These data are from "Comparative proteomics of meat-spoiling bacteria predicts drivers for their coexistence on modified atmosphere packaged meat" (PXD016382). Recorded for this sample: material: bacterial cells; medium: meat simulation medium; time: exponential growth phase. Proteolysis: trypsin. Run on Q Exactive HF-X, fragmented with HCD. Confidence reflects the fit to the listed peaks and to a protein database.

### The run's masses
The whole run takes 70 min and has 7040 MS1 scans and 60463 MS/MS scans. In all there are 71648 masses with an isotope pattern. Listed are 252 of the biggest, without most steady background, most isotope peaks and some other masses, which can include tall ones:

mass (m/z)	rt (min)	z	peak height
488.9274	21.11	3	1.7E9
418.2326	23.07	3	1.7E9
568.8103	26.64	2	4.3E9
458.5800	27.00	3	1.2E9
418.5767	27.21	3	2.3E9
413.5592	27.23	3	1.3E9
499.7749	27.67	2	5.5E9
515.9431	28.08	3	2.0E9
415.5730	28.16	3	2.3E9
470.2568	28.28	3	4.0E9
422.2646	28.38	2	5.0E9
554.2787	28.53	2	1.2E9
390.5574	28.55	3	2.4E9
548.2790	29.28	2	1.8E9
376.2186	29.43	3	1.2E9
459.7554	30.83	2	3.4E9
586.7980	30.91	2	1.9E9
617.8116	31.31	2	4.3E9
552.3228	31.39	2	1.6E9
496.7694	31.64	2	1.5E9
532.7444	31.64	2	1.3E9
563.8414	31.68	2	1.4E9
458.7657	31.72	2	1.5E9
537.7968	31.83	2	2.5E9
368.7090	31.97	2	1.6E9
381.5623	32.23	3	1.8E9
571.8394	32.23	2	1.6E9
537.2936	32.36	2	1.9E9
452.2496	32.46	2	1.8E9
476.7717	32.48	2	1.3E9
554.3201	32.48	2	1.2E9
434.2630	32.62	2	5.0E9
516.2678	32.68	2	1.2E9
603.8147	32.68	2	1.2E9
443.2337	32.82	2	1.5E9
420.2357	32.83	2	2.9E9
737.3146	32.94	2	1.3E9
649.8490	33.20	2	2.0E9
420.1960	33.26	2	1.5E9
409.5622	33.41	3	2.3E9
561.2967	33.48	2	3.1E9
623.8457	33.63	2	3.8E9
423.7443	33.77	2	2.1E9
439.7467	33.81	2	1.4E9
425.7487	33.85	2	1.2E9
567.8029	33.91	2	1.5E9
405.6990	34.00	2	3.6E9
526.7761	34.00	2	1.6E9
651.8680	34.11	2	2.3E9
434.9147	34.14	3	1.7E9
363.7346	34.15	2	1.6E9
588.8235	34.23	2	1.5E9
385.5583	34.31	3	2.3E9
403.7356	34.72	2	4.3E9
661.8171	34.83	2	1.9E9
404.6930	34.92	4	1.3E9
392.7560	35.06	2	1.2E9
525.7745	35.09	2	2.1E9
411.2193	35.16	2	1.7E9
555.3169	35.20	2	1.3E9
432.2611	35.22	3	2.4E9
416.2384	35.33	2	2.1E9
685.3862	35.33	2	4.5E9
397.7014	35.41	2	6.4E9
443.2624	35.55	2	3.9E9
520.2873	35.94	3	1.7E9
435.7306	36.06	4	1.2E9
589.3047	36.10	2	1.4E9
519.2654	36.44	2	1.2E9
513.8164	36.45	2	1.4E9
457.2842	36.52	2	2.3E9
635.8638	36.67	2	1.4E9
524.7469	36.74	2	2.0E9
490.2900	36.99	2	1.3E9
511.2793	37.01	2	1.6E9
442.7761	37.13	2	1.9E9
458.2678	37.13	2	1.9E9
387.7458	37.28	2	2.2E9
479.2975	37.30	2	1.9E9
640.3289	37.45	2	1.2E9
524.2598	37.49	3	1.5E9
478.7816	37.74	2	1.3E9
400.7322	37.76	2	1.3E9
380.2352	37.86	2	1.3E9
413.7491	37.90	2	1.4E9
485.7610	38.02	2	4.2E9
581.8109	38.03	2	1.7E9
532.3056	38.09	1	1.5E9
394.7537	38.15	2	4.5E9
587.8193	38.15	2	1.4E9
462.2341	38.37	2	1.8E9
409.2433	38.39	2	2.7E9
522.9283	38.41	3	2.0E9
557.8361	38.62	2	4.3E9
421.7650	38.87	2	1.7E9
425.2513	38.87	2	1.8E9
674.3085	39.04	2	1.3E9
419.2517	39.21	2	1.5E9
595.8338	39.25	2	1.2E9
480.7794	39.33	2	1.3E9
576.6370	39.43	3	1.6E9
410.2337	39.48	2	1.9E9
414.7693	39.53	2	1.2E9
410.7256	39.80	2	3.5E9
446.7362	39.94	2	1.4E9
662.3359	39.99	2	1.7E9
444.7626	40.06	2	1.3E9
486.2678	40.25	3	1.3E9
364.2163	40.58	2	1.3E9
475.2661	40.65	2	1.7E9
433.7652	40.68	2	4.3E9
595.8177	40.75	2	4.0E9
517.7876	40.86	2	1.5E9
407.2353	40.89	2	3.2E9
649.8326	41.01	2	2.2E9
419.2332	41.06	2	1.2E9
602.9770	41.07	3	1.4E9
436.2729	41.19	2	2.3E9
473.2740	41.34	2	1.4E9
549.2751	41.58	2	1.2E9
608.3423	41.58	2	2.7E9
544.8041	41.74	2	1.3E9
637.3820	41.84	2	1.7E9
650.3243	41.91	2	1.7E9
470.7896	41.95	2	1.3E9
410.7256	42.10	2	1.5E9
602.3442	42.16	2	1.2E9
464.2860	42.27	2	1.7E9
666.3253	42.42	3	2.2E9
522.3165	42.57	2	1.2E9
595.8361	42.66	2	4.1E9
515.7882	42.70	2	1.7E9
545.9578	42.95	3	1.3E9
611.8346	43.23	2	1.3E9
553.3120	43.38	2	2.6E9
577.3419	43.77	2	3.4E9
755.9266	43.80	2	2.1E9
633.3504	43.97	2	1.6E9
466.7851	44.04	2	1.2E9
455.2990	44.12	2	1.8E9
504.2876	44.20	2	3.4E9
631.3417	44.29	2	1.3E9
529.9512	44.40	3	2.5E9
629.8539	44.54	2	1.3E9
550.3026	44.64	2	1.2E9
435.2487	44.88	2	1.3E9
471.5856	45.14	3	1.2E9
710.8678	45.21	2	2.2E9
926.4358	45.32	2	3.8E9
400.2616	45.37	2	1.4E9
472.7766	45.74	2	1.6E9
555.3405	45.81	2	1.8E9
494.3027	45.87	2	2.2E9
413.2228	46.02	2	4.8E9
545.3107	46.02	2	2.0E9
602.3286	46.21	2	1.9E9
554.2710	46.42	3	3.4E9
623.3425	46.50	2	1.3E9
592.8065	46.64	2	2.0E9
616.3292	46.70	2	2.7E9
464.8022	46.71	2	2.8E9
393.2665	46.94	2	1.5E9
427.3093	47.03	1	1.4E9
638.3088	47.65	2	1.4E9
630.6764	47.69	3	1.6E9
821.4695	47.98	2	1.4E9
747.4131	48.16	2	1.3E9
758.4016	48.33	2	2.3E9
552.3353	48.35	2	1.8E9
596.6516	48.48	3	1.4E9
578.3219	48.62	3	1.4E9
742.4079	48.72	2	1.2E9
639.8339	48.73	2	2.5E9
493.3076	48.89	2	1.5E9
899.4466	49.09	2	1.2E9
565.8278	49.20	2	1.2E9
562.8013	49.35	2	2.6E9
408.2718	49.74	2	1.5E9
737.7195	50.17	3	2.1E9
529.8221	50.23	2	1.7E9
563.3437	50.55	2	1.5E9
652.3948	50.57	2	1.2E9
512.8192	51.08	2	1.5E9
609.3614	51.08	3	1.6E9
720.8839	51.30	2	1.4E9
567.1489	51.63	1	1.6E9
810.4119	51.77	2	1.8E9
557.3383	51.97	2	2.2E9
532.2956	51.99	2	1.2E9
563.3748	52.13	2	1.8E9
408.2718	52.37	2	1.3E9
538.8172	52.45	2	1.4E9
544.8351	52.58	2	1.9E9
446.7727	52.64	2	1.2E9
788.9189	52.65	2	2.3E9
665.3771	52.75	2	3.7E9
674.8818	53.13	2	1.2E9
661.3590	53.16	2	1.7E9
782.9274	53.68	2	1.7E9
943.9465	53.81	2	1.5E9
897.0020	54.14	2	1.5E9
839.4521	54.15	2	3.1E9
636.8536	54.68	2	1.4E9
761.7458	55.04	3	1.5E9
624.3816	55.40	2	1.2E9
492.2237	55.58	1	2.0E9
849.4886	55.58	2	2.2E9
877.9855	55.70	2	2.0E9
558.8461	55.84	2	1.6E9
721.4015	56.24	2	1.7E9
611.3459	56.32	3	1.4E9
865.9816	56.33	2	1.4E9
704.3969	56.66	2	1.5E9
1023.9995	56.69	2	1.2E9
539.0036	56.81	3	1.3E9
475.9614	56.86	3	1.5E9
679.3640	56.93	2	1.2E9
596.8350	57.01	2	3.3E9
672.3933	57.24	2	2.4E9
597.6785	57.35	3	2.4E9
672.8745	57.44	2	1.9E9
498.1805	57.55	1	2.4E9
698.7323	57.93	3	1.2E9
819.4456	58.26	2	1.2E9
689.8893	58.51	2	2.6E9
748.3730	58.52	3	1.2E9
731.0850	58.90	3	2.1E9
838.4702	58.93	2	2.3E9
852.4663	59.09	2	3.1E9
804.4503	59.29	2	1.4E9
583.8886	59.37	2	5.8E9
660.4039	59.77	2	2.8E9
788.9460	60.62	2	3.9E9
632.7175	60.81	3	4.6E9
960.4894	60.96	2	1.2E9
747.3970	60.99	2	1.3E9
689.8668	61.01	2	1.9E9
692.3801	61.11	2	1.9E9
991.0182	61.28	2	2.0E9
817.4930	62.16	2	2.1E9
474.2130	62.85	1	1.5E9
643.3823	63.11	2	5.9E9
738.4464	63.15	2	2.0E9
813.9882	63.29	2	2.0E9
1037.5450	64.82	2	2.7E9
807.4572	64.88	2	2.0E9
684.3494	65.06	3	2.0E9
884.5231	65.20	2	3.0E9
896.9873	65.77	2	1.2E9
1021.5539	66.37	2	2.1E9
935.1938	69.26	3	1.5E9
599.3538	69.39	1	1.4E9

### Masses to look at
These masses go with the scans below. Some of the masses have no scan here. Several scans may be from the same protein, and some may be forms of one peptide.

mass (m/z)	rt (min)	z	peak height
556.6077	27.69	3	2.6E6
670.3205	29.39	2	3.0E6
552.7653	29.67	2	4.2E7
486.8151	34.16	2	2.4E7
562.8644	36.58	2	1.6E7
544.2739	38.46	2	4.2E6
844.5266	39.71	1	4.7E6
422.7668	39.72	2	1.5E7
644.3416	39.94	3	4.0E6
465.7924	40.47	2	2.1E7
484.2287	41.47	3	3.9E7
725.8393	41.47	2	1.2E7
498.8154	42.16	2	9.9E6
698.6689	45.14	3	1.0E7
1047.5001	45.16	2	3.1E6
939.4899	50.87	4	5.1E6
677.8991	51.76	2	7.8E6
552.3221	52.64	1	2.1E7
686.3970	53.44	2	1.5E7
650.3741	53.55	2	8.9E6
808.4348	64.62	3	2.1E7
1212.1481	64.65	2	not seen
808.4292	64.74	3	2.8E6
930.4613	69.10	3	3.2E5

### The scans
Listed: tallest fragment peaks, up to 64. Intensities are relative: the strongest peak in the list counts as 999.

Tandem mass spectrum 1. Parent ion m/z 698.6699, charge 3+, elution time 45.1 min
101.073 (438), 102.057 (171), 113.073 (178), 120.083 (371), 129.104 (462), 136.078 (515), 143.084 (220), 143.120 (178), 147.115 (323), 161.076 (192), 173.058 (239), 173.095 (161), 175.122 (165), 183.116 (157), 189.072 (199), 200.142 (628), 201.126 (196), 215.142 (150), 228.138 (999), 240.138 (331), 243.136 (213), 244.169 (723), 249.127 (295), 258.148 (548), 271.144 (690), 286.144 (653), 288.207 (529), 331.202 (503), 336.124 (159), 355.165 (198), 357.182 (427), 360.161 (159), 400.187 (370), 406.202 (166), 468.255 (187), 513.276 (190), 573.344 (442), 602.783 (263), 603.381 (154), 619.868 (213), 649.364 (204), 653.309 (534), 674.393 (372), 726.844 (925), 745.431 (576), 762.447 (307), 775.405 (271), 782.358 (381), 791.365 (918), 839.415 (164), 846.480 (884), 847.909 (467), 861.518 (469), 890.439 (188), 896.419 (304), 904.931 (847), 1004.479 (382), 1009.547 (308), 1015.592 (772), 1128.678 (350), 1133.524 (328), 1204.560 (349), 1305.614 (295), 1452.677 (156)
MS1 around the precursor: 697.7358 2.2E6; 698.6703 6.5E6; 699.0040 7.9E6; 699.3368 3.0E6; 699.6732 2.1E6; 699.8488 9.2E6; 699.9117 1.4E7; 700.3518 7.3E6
Peptide candidates:
- DGINLEFTAENDSDNKSPK 99%
From: Adapter protein MecA (mecA, A0A1D2L7U5)
What each peak is: 102.057 = imm(E) | 120.083 = imm(F) | 129.104 = y1-18 | 147.115 = y1 | 173.058 = b2 | 173.095 = int. TA | 200.142 = int. IN-28 | 215.142 = int. LE-28 | 228.138 = int. IN | 243.136 = int. LE | 244.169 = y2 | 249.127 = int. FT | 258.148 = a3 | 286.144 = b3 | 331.202 = y3 | 357.182 = int. NLE | 400.187 = b4 | 513.276 = b5 | 573.344 = y5 | 602.783 = y11^2 | 653.309 = y12^2 | 726.844 = y13^2 | 775.405 = y7 | 782.358 = y14-18^2 | 791.365 = y14^2 | 847.909 = y15^2 | 890.439 = b8 | 896.419 = y16-17^2 | 904.931 = y16^2 | 1004.479 = y9 | 1133.524 = y10 | 1204.560 = b11 | 1305.614 = y12 | 1452.677 = y13

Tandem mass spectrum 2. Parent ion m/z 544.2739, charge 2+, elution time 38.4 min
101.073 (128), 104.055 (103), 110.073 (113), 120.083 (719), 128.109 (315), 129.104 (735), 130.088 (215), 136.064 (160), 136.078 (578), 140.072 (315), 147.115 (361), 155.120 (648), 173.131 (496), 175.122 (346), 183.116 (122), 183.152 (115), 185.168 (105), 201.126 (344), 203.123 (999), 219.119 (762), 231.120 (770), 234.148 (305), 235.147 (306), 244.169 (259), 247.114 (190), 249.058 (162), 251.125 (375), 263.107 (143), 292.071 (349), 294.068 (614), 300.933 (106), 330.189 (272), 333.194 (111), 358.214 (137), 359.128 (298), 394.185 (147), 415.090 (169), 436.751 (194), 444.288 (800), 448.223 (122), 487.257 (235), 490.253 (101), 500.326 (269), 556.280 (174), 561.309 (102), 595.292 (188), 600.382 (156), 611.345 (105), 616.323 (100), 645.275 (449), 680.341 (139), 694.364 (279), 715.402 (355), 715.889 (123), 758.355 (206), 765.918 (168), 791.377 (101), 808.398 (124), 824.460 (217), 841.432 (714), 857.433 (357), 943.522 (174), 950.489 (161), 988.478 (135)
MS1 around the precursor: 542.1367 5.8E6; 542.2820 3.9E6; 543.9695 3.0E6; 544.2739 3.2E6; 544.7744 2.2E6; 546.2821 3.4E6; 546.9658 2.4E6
Peptide candidates:
- M[Oxidation]VFVEQYR 98%
From: NUDIX hydrolase (CNY62_09705, A0A1D2LV74)
What each peak is: 101.073 = imm(Q) | 104.055 = imm(M) | 120.083 = imm(F) | 136.078 = imm(Y) | 175.122 = y1 | 183.116 = b2-64 | 219.119 = a2 | 247.114 = b2 | 330.189 = b3-64 | 394.185 = b3 | 595.292 = y4 | 694.364 = y5 | 841.432 = y6

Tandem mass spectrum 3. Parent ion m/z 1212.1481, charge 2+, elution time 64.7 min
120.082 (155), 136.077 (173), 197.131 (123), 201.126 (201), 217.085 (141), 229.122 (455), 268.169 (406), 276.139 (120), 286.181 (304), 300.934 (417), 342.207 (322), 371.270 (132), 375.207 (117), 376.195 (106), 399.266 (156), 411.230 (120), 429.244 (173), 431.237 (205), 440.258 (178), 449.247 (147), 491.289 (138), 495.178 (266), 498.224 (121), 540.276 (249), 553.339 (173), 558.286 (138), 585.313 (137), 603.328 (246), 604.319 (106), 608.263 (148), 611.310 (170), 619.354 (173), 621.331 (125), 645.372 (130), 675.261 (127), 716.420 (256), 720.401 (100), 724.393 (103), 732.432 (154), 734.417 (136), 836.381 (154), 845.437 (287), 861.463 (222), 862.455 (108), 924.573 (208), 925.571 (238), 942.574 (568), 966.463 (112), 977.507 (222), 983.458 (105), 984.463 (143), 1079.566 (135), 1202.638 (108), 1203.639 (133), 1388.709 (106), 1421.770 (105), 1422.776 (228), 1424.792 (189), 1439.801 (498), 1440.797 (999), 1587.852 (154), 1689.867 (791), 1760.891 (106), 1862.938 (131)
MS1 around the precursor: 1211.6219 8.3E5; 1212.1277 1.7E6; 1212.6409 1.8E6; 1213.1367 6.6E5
Peptide candidates:
- LTALYTAPGFADEVIHIYEATK 90%
From: NUDIX hydrolase (CNY62_09705, A0A1D2LV74)
What each peak is: 120.082 = imm(F) | 136.077 = imm(Y) | 197.131 = b2-18 | 268.169 = b3-18 | 276.139 = int. GFA | 286.181 = b3 | 342.207 = int. EVI | 371.270 = a4 | 399.266 = b4 | 449.247 = int. TALY | 611.310 = y5 | 645.372 = b6-18 | 724.393 = y6 | 734.417 = b7 | 845.437 = y15^2 | 861.463 = y7 | 1079.566 = b20-18^2 | 1202.638 = y10 | 1203.639 = precursor-17^2 | 1388.709 = y12 | 1689.867 = y15 | 1760.891 = y16

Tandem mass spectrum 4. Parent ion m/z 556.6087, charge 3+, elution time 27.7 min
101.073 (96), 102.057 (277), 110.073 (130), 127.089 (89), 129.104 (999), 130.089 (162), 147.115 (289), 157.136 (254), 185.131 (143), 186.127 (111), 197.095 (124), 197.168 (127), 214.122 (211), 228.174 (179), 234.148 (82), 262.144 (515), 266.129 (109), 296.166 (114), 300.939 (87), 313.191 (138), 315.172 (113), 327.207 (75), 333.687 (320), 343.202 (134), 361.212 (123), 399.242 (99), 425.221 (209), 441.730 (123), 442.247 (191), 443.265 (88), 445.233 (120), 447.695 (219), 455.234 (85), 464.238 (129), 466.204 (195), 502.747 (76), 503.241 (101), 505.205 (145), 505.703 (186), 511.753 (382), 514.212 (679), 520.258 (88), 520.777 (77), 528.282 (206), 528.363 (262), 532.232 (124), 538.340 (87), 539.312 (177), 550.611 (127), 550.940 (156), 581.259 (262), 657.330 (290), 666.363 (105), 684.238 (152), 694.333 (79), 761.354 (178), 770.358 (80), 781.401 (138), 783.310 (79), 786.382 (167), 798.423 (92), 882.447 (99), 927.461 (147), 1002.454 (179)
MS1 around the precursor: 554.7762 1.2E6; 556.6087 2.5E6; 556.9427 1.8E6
Peptide candidates:
- RELEEETDYRAEK 99%
From: NUDIX hydrolase (CNY62_09705, A0A1D2LV74)
What each peak is: 102.057 = imm(E) | 129.104 = y1-18 | 130.089 = y1-17 | 147.115 = y1 | 333.687 = y5^2 | 399.242 = b3 | 441.730 = y7^2 | 528.282 = b4 | 550.611 = precursor-18^3 | 550.940 = precursor-17^3 | 657.330 = b5 | 666.363 = y5 | 761.354 = b12^2 | 781.401 = y6 | 786.382 = b6 | 882.447 = y7 | 1002.454 = b8

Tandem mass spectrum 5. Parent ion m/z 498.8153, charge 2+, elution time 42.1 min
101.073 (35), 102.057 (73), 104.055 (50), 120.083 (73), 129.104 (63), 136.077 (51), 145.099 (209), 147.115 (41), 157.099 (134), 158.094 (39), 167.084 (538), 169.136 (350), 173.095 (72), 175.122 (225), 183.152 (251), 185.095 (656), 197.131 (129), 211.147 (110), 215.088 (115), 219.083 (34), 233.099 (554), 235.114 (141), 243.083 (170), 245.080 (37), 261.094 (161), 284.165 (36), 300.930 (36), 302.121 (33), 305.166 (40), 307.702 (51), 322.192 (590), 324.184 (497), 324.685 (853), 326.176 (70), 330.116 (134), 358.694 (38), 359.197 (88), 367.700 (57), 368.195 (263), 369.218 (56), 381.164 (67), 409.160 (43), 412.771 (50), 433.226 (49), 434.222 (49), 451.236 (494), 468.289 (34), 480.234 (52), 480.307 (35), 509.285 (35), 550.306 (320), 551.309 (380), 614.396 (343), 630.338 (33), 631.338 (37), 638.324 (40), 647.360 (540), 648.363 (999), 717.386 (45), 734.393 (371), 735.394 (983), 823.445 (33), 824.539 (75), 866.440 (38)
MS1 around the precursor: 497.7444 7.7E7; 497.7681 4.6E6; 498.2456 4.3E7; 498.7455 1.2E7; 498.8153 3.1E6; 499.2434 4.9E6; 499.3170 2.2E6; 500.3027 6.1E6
Peptide candidates:
- TAPLPTVAVK 85%
From: DNA mismatch repair protein MutS (mutS, A0A1D2LYB1)
What each peak is: 129.104 = y1-18 | 145.099 = a2 | 147.115 = y1 | 173.095 = b2 | 307.702 = y6^2 | 412.771 = y8^2 | 614.396 = y6 | 824.539 = y8
Likely interfering peptide: EMSPVEFR, 2+, precursor 497.74. Ions: 175.122 = y1 | 261.094 = b2 | 322.192 = y2 | 451.236 = y3 | 550.306 = y4 | 647.360 = y5 | 734.393 = y6

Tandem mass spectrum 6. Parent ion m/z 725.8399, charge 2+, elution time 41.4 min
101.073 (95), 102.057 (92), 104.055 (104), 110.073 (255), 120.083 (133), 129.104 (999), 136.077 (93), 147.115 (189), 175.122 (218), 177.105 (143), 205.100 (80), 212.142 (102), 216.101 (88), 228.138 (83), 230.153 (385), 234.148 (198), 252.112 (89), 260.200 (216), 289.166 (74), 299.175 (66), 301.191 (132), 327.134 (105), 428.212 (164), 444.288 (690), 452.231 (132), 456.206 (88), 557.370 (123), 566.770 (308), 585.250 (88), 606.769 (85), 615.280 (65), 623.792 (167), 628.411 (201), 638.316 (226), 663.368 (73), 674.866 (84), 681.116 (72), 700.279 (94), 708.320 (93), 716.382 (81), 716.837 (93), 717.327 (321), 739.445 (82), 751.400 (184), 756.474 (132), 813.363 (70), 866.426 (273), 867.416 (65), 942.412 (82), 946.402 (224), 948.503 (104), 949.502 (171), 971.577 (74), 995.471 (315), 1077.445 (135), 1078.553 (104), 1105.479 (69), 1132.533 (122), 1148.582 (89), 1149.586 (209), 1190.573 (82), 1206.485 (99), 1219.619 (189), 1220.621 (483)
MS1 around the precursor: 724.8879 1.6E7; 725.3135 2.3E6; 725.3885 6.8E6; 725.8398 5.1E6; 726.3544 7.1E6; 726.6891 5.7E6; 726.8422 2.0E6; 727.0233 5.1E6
Peptide candidates:
- GFNHEDIWYNR 99%
From: Adapter protein MecA (mecA, A0A1D2L7U5)
What each peak is: 102.057 = imm(E) | 110.073 = imm(H) | 120.083 = imm(F) | 136.077 = imm(Y) | 175.122 = y1 | 177.105 = a2 | 205.100 = b2 | 289.166 = y2 | 428.212 = a4 | 452.231 = y3 | 456.206 = b4 | 566.770 = y8^2 | 585.250 = b5 | 615.280 = y9-17^2 | 623.792 = y9^2 | 638.316 = y4 | 700.279 = b6 | 716.837 = precursor-18^2 | 717.327 = precursor-17^2 | 751.400 = y5 | 813.363 = b7 | 866.426 = y6 | 995.471 = y7 | 1132.533 = y8

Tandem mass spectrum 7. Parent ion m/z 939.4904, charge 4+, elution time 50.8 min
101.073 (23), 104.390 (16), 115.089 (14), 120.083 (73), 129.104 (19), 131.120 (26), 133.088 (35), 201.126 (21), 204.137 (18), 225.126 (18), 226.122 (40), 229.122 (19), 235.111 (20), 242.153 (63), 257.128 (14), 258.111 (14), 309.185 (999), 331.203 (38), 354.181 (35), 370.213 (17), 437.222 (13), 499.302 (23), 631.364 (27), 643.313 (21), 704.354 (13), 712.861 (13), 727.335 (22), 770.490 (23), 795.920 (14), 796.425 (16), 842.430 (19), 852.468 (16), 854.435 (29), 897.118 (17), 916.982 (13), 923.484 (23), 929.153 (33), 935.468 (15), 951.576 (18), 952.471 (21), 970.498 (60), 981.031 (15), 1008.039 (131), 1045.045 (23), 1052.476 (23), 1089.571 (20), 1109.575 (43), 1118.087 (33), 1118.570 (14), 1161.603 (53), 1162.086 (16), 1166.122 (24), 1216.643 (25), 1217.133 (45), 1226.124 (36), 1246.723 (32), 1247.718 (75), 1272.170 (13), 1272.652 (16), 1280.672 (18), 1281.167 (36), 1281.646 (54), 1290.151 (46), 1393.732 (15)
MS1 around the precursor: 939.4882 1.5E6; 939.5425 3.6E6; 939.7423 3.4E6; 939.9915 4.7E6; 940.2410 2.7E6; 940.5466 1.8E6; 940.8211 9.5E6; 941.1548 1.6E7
Peptide candidates:
- EVVKEEQQPQQTLEEQQLSFFEEPVKQPAPSK 90%
From: DNA mismatch repair protein MutS (mutS, A0A1D2LYB1)
What each peak is: 101.073 = imm(Q) | 120.083 = imm(F) | 129.104 = y1-18 | 201.126 = a2 | 229.122 = b2 | 331.203 = y3 | 499.302 = y5 | 704.354 = b12-17^2 | 712.861 = b12^2 | 795.920 = y14^2 | 796.425 = y14^2 M+1 | 842.430 = b7 | 852.468 = y15^2 | 929.153 = y24^3 | 951.576 = y9 | 970.498 = b8 | 1045.045 = y18^2 | 1109.575 = y19^2 | 1118.570 = b28^3 | 1166.122 = y20^2 | 1216.643 = y21^2 | 1272.170 = y22-17^2 | 1280.672 = y22^2 | 1281.167 = y22^2 M+1

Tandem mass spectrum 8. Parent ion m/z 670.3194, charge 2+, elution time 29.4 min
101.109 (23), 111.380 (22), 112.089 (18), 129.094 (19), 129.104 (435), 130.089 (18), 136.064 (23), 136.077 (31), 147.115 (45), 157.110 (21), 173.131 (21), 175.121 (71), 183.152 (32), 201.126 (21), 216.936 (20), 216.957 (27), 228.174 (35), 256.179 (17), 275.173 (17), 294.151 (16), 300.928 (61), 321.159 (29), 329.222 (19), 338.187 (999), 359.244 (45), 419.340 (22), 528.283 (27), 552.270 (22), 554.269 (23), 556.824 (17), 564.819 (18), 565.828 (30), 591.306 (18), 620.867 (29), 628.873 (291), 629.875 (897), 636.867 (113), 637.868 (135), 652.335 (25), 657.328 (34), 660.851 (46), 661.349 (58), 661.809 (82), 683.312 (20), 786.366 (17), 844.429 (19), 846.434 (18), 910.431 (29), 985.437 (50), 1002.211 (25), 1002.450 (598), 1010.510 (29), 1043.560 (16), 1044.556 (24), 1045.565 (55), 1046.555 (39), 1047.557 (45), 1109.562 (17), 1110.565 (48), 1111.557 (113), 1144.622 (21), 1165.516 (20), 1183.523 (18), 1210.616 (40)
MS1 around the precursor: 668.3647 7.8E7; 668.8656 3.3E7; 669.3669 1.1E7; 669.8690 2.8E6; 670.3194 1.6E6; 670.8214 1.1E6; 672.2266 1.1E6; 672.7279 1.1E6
Against scan 4, the neutral mass is about 328.18 Da lighter. Recurring here: that scan's b4, b5, b6 and b8. Shifted by that mass: that scan's y5 to 338.187 (y2 here), y7 to 554.269 (y4 here).
Peptide candidates:
- RELEEETDYR 99%
From: NUDIX hydrolase (CNY62_09705, A0A1D2LV74)
What each peak is: 112.089 = imm(R-17) | 136.077 = imm(Y) | 157.110 = y1-18 | 175.121 = y1 | 321.159 = y2-17 | 338.187 = y2 | 528.283 = b4 | 554.269 = y4 | 657.328 = b5 | 661.809 = precursor-17^2 | 683.312 = y5 | 786.366 = b6 | 1002.450 = b8 | 1165.516 = b9 | 1183.523 = y9

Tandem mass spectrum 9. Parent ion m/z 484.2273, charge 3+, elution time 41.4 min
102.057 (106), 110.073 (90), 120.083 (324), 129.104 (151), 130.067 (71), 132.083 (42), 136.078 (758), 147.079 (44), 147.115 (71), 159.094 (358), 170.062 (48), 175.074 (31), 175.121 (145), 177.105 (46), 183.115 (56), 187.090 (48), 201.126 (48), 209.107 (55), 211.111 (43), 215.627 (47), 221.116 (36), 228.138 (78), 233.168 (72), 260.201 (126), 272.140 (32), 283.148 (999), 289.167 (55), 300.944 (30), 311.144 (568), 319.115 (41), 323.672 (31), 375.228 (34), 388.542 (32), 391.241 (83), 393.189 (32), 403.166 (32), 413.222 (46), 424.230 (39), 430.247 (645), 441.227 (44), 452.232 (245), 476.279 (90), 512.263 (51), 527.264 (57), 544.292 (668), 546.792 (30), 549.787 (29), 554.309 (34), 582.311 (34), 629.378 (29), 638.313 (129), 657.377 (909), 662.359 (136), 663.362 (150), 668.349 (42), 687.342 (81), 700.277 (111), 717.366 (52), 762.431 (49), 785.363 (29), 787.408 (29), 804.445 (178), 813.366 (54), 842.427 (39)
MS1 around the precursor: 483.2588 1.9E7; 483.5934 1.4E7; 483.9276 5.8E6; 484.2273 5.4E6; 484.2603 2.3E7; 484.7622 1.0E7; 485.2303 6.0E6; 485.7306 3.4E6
The same neutral mass as scan 6, in a different charge state and at about the same time. The peaks in common include scan 6's b6, b7, y1, y2, y3 and y4.
Peptide candidates:
- GFNHEDIWYNR 98%
From: Adapter protein MecA (mecA, A0A1D2L7U5)
What each peak is: 102.057 = imm(E) | 110.073 = imm(H) | 120.083 = imm(F) | 136.078 = imm(Y) | 159.094 = imm(W) | 175.121 = y1 | 177.105 = a2 | 187.090 = b2-18 | 272.140 = y2-17 | 289.167 = y2 | 311.144 = y4-17^2 | 452.232 = y3 | 638.313 = y4 | 700.277 = b6 | 813.366 = b7
Likely interfering peptide: TKAAEGEVWTDLK, 3+, precursor 483.26. Ions: 147.115 = y1 | 260.201 = y2 | 375.228 = y3 | 476.279 = y4 | 662.359 = y5 | 687.342 = b7

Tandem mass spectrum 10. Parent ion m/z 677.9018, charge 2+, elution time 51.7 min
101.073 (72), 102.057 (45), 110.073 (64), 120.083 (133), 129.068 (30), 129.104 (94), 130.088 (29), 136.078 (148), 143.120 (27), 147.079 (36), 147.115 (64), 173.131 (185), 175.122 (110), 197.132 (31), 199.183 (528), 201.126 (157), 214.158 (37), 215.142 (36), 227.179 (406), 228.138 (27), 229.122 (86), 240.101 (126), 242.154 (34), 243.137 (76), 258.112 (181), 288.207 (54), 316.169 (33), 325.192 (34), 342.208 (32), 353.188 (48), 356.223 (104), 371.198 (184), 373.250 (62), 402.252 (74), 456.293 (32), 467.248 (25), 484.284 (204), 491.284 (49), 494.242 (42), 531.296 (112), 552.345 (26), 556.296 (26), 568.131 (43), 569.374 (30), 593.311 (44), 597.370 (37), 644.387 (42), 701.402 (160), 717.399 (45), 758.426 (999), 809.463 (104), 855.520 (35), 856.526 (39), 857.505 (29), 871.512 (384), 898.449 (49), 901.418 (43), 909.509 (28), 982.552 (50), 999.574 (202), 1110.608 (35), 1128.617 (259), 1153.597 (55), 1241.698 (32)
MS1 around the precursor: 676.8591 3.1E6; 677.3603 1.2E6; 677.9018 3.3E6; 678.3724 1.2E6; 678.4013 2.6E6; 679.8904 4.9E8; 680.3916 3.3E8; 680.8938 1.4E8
Peptide candidates:
- ILEQIGGLENIR 99%
From: N-acetylmuramic acid PTS permease - MurP subunit (murP, A0A2X0QFU7)
What each peak is: 101.073 = imm(Q) | 102.057 = imm(E) | 175.122 = y1 | 199.183 = a2 | 214.158 = int. QI-28 | 215.142 = int. LE-28 | 227.179 = b2 | 228.138 = int. NI | 240.101 = int. EQ-18 | 242.154 = int. QI | 243.137 = int. LE | 258.112 = int. EQ | 288.207 = y2 | 353.188 = int. LEQ-18 | 356.223 = b3 | 371.198 = int. LEQ | 402.252 = y3 | 484.284 = b4 | 491.284 = y9-18^2 | 531.296 = y4 | 556.296 = y10-17^2 | 569.374 = a5 | 597.370 = b5 | 644.387 = y5 | 701.402 = y6 | 758.426 = y7 | 871.512 = y8 | 982.552 = y9-17 | 999.574 = y9 | 1110.608 = y10-18 | 1128.617 = y10 | 1241.698 = y11

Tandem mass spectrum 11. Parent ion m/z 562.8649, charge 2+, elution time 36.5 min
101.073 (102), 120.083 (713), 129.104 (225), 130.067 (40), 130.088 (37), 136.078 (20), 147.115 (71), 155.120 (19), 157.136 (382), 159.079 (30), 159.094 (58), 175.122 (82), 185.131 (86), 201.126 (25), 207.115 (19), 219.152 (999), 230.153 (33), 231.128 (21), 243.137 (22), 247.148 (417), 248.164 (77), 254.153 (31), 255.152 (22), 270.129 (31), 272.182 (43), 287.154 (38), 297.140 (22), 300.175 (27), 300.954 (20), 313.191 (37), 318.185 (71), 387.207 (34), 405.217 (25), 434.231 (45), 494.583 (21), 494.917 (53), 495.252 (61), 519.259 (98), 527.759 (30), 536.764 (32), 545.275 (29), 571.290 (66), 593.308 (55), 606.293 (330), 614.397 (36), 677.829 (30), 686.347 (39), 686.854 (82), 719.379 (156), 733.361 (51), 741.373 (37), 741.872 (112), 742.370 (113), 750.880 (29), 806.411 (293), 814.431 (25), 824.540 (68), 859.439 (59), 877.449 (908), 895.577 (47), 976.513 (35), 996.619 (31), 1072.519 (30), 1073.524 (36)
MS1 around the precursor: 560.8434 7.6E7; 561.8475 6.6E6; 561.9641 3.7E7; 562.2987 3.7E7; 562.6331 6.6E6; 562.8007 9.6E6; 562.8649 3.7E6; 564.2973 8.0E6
Against scan 5, the neutral mass is about 128.10 Da heavier. Shared peaks include that scan's y1, y6 and y8.
Peptide candidates:
- KTAPLPTVAVK 90%
From: DNA mismatch repair protein MutS (mutS, A0A1D2LYB1)
What each peak is: 129.104 = y1-18 | 130.088 = y1-17 | 147.115 = y1 | 230.153 = b2 | 614.397 = y6 | 824.540 = y8 | 895.577 = y9 | 996.619 = y10

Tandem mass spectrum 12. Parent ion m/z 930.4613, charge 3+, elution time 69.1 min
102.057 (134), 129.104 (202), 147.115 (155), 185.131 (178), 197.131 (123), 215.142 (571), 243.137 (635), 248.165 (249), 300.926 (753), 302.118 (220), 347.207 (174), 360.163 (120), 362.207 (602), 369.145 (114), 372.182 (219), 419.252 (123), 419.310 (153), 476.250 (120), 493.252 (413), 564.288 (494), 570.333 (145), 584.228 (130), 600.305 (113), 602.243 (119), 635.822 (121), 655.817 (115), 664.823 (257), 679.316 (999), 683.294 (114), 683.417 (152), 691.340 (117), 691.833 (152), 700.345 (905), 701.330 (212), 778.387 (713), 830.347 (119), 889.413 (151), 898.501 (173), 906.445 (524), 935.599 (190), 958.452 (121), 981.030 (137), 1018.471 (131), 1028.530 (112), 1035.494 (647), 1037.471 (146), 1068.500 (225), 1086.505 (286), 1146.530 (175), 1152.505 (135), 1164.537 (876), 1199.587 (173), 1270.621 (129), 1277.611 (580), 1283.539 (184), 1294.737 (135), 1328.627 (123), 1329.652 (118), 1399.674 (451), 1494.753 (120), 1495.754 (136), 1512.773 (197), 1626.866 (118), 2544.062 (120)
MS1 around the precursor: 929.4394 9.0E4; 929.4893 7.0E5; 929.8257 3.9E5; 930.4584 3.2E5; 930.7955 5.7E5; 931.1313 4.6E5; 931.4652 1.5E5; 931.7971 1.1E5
Peptide candidates:
- EIEDDVEKQIEAILEEQVDAMNTK 99%
From: Adapter protein MecA (mecA, A0A1D2L7U5)
What each peak is: 102.057 = a1 | 129.104 = y1-18 | 147.115 = y1 | 185.131 = int. AI | 215.142 = a2 | 243.137 = b2 | 248.165 = y2 | 362.207 = y3 | 372.182 = b3 | 493.252 = y4 | 564.288 = y5 | 584.228 = b5-18 | 600.305 = b10^2 | 602.243 = b5 | 655.817 = b11-18^2 | 664.823 = b11^2 | 679.316 = y6 | 683.294 = b6-18 | 691.340 = b12-18^2 | 691.833 = b12-17^2 | 700.345 = b12^2 | 778.387 = y7 | 830.347 = b7 | 889.413 = y8-17 | 906.445 = y8 | 958.452 = b8 | 1018.471 = y9-17 | 1035.494 = y9 | 1068.500 = b9-18 | 1086.505 = b9 | 1146.530 = y10-18 | 1164.537 = y10 | 1199.587 = b10 | 1277.611 = y11 | 1328.627 = b11 | 1399.674 = b12 | 1494.753 = b13-18 | 1495.754 = b13-17 | 1512.773 = b13

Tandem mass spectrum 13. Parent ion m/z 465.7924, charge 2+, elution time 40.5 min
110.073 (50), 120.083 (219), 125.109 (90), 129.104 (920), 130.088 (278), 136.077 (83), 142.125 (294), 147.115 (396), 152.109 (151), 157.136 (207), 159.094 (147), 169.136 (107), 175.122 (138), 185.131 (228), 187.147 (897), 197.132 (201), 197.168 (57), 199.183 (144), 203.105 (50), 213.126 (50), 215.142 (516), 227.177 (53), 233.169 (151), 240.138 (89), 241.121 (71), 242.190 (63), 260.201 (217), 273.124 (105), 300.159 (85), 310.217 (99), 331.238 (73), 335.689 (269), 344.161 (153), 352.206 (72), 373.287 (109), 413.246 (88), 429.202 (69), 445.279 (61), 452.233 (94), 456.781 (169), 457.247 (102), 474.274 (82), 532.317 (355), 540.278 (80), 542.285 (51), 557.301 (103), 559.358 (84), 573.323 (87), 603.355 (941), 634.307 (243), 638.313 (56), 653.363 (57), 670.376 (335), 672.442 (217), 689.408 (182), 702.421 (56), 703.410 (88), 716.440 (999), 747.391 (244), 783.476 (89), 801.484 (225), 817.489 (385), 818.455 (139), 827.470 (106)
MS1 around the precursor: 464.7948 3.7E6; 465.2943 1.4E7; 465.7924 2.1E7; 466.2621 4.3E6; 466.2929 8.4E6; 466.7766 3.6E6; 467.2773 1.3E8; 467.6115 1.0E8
Peptide candidates:
- LTIASNALK 99%
From: NUDIX hydrolase (CNY62_09705, A0A1D2LV74)
What each peak is: 129.104 = y1-18 | 130.088 = y1-17 | 147.115 = y1 | 157.136 = int. IA-28 | 185.131 = int. IA | 187.147 = a2 | 197.132 = b2-18 | 215.142 = b2 | 242.190 = y2-18 | 260.201 = y2 | 273.124 = int. ASN | 310.217 = b3-18 | 331.238 = y3 | 344.161 = int. ASNA | 445.279 = y4 | 456.781 = precursor-18^2 | 532.317 = y5 | 603.355 = y6 | 716.440 = y7 | 817.489 = y8
Likely interfering peptide: KEIADILK, 2+, precursor 465.29. Ions: 373.287 = y3 | 557.301 = b5 | 672.442 = y6 | 783.476 = b7 | 801.484 = y7

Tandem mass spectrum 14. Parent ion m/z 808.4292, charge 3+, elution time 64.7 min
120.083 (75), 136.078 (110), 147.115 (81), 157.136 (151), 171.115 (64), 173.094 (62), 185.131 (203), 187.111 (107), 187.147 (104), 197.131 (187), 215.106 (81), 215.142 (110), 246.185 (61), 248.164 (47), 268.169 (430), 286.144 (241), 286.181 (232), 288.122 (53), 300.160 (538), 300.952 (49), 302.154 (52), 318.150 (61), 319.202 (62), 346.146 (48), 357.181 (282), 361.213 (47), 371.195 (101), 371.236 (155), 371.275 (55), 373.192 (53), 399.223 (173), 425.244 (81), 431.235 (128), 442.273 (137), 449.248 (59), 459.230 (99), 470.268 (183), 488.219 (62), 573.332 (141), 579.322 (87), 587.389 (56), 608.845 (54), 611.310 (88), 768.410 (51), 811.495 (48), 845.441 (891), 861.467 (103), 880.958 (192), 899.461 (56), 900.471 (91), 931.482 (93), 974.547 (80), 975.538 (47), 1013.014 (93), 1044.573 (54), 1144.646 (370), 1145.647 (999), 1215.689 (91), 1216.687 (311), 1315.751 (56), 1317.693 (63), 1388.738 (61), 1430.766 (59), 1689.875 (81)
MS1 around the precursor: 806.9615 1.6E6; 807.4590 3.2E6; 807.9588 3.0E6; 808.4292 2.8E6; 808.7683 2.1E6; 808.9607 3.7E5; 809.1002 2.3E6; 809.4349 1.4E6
The same neutral mass as scan 3, in a different charge state and at about the same time. Recurring here: that scan's b3, y5, y7, y12, y15 and y15^2.
Peptide candidates:
- LTALYTAPGFADEVIHIYEATK 90%
From: NUDIX hydrolase (CNY62_09705, A0A1D2LV74)
What each peak is: 120.083 = imm(F) | 136.078 = imm(Y) | 147.115 = y1 | 187.147 = a2 | 197.131 = b2-18 | 215.142 = b2 | 248.164 = y2 | 268.169 = b3-18 | 286.181 = b3 | 302.154 = int. PGF | 319.202 = y3 | 373.192 = int. APGF | 431.235 = y7^2 | 449.248 = int. TALY | 488.219 = int. PGFAD | 611.310 = y5 | 768.410 = y13^2 | 845.441 = y15^2 | 861.467 = y7 | 880.958 = y16^2 | 931.482 = y17^2 | 974.547 = y8 | 1013.014 = y18^2 | 1317.693 = y11 | 1388.738 = y12 | 1689.875 = y15
Likely interfering peptide: LADVAPTMLDLLDVK, 2+, precursor 807.46. Ions: 185.131 = b2 | 246.185 = y2 | 300.160 = b3 | 361.213 = y3 | 470.268 = b5 | 587.389 = y5 | 1144.646 = y10 | 1215.689 = y11

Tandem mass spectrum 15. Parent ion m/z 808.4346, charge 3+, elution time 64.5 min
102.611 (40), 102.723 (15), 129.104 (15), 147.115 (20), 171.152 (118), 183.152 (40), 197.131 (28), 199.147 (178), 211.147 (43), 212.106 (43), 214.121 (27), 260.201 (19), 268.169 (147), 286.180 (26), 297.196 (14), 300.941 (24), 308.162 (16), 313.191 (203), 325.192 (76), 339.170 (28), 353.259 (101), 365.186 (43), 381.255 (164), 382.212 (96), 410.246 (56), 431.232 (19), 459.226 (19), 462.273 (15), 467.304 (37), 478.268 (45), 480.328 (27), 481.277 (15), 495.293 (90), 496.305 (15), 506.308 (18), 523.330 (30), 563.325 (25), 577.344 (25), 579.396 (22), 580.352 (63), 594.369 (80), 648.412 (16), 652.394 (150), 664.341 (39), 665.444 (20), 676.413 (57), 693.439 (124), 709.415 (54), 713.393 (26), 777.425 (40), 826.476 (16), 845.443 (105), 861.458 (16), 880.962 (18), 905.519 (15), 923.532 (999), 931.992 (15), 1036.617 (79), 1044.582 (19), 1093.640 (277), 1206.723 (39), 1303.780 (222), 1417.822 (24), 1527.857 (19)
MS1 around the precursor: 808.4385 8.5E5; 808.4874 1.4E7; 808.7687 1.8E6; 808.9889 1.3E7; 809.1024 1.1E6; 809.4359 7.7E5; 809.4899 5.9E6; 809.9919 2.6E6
The same neutral mass as scan 3, at another charge and at about the same time. Recurring here: scan 3's b3, y7 and y15^2.
Peptide candidates:
- LTALYTAPGFADEVIHIYEATK 60%
From: NUDIX hydrolase (CNY62_09705, A0A1D2LV74), if the peptide is right
What each peak is: 129.104 = y1-18 | 147.115 = y1 | 197.131 = b2-18 | 268.169 = b3-18 | 286.180 = b3 | 381.255 = b4-18 | 431.232 = y7^2 | 845.443 = y15^2 | 861.458 = y7 | 880.962 = y16^2

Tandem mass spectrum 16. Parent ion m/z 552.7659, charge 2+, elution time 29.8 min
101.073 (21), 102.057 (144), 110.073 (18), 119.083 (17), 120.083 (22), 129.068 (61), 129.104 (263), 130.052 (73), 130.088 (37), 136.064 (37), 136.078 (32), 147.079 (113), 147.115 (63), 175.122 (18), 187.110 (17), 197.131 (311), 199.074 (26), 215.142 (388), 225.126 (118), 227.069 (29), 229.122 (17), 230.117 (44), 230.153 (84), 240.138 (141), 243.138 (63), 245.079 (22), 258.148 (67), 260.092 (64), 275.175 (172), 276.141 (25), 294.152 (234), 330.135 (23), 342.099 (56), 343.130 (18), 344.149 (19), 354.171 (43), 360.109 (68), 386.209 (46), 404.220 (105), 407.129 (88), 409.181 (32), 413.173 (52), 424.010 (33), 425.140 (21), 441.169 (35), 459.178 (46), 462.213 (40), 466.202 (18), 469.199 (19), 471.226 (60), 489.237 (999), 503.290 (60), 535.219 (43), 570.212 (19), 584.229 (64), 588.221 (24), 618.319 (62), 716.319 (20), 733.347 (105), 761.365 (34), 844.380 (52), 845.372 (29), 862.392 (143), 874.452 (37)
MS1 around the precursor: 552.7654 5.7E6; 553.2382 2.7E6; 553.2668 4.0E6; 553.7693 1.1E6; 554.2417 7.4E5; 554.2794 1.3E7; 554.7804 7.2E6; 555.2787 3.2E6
Peptide candidates:
- EIEDDVEKQ 99%
From: Adapter protein MecA (mecA, A0A1D2L7U5)
What each peak is: 101.073 = imm(Q) | 102.057 = a1 | 129.068 = y1-18 | 130.052 = y1-17 | 147.079 = y1 | 215.142 = a2 | 225.126 = b2-18 | 243.138 = b2 | 258.148 = y2-17 | 275.175 = y2 | 330.135 = int. DDV | 342.099 = int. EDD-18 | 344.149 = int. DVE | 354.171 = b3-18 | 360.109 = int. EDD | 386.209 = y3-18 | 404.220 = y3 | 459.178 = int. EDDV | 469.199 = b4-18 | 503.290 = y4 | 584.229 = b5-18 | 618.319 = y5 | 716.319 = y6-17 | 733.347 = y6 | 844.380 = y7-18 | 845.372 = y7-17 | 862.392 = y7

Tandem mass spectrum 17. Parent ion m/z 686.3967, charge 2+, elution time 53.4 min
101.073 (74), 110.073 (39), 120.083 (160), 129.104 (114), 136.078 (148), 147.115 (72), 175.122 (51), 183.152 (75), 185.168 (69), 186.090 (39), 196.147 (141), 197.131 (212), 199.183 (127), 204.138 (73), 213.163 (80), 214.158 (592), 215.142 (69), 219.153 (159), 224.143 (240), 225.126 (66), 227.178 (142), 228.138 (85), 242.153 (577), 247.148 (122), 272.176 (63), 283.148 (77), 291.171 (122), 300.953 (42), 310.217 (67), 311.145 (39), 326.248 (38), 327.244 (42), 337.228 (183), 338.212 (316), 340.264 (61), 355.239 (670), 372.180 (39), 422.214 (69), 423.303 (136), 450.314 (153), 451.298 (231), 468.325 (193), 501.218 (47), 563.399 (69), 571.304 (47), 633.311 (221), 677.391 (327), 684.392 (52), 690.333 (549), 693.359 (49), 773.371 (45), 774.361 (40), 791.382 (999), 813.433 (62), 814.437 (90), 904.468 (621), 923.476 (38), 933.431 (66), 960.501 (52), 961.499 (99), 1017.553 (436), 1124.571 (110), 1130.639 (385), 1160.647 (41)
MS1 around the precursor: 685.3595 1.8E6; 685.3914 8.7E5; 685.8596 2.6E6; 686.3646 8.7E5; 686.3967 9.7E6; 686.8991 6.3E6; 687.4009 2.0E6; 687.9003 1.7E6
Peptide candidates:
- QLLLITGPNMSGK 99%
From: DNA mismatch repair protein MutS (mutS, A0A1D2LYB1)
What each peak is: 101.073 = a1 | 129.104 = y1-18 | 147.115 = y1 | 197.131 = int. IT-18 | 199.183 = int. LL-28 | 204.138 = y2 | 214.158 = a2 | 215.142 = int. IT | 224.143 = b2-18 | 225.126 = b2-17 | 227.178 = int. LL | 242.153 = b2 | 291.171 = y3 | 327.244 = a3 | 337.228 = b3-18 | 338.212 = b3-17 | 340.264 = int. LLL | 355.239 = b3 | 422.214 = y4 | 450.314 = b4-18 | 451.298 = b4-17 | 468.325 = b4 | 563.399 = b5-18 | 633.311 = y6 | 677.391 = precursor-18^2 | 690.333 = y7 | 773.371 = y8-18 | 774.361 = y8-17 | 791.382 = y8 | 904.468 = y9 | 1017.553 = y10 | 1130.639 = y11
Likely interfering peptide: VFYFELNGQPR, 2+, precursor 685.36. Ions: 175.122 = y1 | 247.148 = b2 | 272.176 = y2 | 571.304 = y5 | 684.392 = y6 | 813.433 = y7 | 960.501 = y8

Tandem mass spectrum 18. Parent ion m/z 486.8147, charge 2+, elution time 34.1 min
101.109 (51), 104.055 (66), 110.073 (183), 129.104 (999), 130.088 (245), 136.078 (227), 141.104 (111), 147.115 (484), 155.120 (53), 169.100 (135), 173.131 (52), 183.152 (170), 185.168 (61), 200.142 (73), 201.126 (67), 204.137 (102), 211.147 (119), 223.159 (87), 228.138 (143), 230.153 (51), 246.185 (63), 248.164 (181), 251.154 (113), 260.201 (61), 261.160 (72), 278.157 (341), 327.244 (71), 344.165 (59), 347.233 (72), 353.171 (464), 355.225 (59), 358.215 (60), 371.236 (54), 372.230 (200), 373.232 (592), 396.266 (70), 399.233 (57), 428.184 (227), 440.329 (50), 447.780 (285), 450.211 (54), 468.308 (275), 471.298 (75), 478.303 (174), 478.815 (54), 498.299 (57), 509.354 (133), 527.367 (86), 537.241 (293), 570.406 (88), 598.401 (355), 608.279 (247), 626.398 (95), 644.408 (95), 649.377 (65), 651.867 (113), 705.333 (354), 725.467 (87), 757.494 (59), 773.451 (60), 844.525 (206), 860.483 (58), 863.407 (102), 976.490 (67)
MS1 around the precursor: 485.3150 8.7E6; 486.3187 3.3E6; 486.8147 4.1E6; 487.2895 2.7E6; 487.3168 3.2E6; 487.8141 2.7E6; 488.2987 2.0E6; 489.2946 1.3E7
Peptide candidates:
- KGLEVVVTK 99%
From: Adapter protein MecA (mecA, A0A1D2L7U5)
What each peak is: 101.109 = a1 | 129.104 = y1-18 | 130.088 = y1-17 | 147.115 = y1 | 169.100 = b2-17 | 230.153 = y2-18 | 248.164 = y2 | 347.233 = y3 | 478.303 = precursor-17^2 | 527.367 = y5-18 | 598.401 = a6 | 626.398 = b6 | 725.467 = b7 | 844.525 = y8

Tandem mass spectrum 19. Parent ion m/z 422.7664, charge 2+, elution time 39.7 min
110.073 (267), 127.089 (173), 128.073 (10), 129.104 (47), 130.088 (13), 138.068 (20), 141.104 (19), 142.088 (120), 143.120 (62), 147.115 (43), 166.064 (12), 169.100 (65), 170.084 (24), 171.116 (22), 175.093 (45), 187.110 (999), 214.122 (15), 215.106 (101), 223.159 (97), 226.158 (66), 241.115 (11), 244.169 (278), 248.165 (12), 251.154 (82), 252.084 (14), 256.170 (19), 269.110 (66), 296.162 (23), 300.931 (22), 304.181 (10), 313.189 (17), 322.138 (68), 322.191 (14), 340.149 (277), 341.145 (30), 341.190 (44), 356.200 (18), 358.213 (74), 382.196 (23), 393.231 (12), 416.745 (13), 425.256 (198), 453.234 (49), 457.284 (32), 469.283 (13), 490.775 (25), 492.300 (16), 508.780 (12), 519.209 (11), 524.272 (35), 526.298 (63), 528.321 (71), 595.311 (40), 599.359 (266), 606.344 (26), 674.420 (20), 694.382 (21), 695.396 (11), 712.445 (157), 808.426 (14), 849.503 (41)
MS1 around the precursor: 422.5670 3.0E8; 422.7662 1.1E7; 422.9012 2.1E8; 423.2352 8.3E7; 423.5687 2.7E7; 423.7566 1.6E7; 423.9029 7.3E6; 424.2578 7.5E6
Peptide candidates:
- GLEVVVTK 90%
From: Adapter protein MecA (mecA, A0A1D2L7U5)
What each peak is: 130.088 = y1-17 | 143.120 = a2 | 147.115 = y1 | 171.116 = b2 | 248.165 = y2 | 674.420 = y6

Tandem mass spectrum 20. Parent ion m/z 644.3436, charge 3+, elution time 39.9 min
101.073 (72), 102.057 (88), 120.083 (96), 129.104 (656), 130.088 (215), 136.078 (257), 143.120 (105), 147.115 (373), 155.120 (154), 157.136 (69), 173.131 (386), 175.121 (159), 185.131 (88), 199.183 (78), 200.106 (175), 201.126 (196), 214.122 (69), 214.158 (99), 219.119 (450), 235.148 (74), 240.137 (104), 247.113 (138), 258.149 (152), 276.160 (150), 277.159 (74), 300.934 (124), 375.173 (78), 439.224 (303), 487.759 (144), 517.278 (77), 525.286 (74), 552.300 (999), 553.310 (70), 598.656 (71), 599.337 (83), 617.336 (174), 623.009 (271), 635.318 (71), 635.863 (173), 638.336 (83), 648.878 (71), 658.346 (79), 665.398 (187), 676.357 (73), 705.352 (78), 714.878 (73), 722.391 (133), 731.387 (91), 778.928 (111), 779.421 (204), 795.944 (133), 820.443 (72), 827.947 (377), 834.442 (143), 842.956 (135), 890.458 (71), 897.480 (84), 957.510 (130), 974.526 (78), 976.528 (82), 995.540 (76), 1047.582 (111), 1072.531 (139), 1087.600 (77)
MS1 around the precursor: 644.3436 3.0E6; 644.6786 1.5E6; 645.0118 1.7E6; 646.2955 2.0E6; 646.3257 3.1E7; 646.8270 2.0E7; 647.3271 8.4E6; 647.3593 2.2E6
Peptide candidates:
- M[Oxidation]VQKLDKDEYLIYEK 99%
From: Manganese transport regulator (mntR, A0A1D2LA14)
What each peak is: 101.073 = imm(Q) | 102.057 = imm(E) | 129.104 = y1-18 | 130.088 = y1-17 | 136.078 = imm(Y) | 147.115 = y1 | 219.119 = a2 | 247.113 = b2 | 258.149 = y2-18 | 276.160 = y2 | 277.159 = int. YL | 375.173 = b3 | 439.224 = y3 | 487.759 = b8^2 | 552.300 = y4 | 553.310 = int. YLIY | 599.337 = b5-17 | 623.009 = precursor-64^3 | 638.336 = precursor-18^3 | 658.346 = y10^2 | 665.398 = y5 | 714.878 = y11^2 | 731.387 = b6 | 778.928 = y12^2 | 834.442 = y13-17^2 | 842.956 = y13^2 | 957.510 = y7 | 974.526 = b8 | 1072.531 = y8

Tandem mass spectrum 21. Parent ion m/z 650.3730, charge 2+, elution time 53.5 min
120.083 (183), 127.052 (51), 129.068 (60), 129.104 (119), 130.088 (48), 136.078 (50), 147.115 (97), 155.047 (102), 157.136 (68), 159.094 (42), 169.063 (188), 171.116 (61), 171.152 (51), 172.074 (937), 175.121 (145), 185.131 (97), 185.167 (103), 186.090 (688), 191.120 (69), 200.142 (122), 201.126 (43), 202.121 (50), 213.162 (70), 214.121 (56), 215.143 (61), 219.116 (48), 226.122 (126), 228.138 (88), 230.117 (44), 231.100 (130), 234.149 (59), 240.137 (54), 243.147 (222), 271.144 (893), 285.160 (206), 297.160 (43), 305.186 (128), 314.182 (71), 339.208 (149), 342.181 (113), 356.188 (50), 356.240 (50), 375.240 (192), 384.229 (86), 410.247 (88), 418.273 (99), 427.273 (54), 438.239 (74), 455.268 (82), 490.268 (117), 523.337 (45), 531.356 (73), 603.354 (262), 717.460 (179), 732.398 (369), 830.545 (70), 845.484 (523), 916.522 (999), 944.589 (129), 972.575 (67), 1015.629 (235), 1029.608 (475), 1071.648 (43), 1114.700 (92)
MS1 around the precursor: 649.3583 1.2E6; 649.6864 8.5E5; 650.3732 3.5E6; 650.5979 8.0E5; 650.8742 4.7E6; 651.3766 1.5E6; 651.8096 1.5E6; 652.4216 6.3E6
Peptide candidates:
- GNVIALEIDTVR 90%
From: NUDIX hydrolase (CNY62_09705, A0A1D2LV74)
What each peak is: 155.047 = b2-17 | 157.136 = int. IA-28 | 172.074 = b2 | 175.121 = y1 | 185.131 = int. IA | 185.167 = int. VI-28 | 201.126 = int. TV | 213.162 = int. VI | 214.121 = int. NV | 243.147 = a3 | 271.144 = b3 | 375.240 = y3 | 384.229 = b4 | 427.273 = a5 | 438.239 = b5-17 | 455.268 = b5 | 490.268 = y4 | 603.354 = y5 | 732.398 = y6 | 845.484 = y7 | 916.522 = y8 | 1029.608 = y9
Likely interfering peptide: GQVANLSVLIASK, 2+, precursor 650.40. Ions: 147.115 = y1 | 186.090 = b2 | 234.149 = y2 | 285.160 = b3 | 305.186 = y3 | 418.273 = y4 | 531.356 = y5 | 717.460 = y7 | 830.545 = y8 | 944.589 = y9 | 1015.629 = y10 | 1114.700 = y11

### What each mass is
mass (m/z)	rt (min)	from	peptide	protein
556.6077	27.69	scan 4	RELEEETDYRAEK	NUDIX hydrolase (A0A1D2LV74)
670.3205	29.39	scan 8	RELEEETDYR	NUDIX hydrolase (A0A1D2LV74)
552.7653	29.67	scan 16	EIEDDVEKQ	mecA
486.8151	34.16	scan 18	KGLEVVVTK	mecA
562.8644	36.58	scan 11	KTAPLPTVAVK	mutS
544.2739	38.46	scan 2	M[Oxidation]VFVEQYR	NUDIX hydrolase (A0A1D2LV74)
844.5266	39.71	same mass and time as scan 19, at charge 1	GLEVVVTK	mecA
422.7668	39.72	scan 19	GLEVVVTK	mecA
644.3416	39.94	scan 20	M[Oxidation]VQKLDKDEYLIYEK	mntR
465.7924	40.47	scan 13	LTIASNALK	NUDIX hydrolase (A0A1D2LV74)
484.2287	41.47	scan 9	GFNHEDIWYNR	mecA
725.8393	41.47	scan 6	GFNHEDIWYNR	mecA
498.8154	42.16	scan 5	TAPLPTVAVK	mutS
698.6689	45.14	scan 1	DGINLEFTAENDSDNKSPK	mecA
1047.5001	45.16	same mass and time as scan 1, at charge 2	DGINLEFTAENDSDNKSPK	mecA
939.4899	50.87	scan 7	EVVKEEQQPQQTLEEQQLSFFEEPVKQPAPSK	mutS
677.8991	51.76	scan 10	ILEQIGGLENIR	murP
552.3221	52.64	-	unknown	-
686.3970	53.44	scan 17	QLLLITGPNMSGK	mutS
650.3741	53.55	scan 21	GNVIALEIDTVR	NUDIX hydrolase (A0A1D2LV74)
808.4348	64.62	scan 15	LTALYTAPGFADEVIHIYEATK (uncertain)	NUDIX hydrolase (A0A1D2LV74), if the peptide is right
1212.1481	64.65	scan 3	LTALYTAPGFADEVIHIYEATK	NUDIX hydrolase (A0A1D2LV74)
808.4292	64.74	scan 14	LTALYTAPGFADEVIHIYEATK	NUDIX hydrolase (A0A1D2LV74)
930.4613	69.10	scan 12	EIEDDVEKQIEAILEEQVDAMNTK	mecA

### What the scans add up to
- Scans 1, 6, 9, 12, 16, 18 and 19: 6 peptides of Adapter protein MecA (mecA, A0A1D2L7U5). These scans cover residues 24-34, 69-77 and 83-125 of its 226 residues.
- Scans 2, 3, 4, 8, 13, 14 and 21: 6 peptides of NUDIX hydrolase (CNY62_09705, A0A1D2LV74). These scans cover residues 17-28, 57-64, 92-104 and 108-138 of its 183 residues. Scan 15 may belong here too.
- Scans 5, 7, 11 and 17: 4 peptides of DNA mismatch repair protein MutS (mutS, A0A1D2LYB1). These scans cover residues 600-612 and 803-845 of its 882 residues.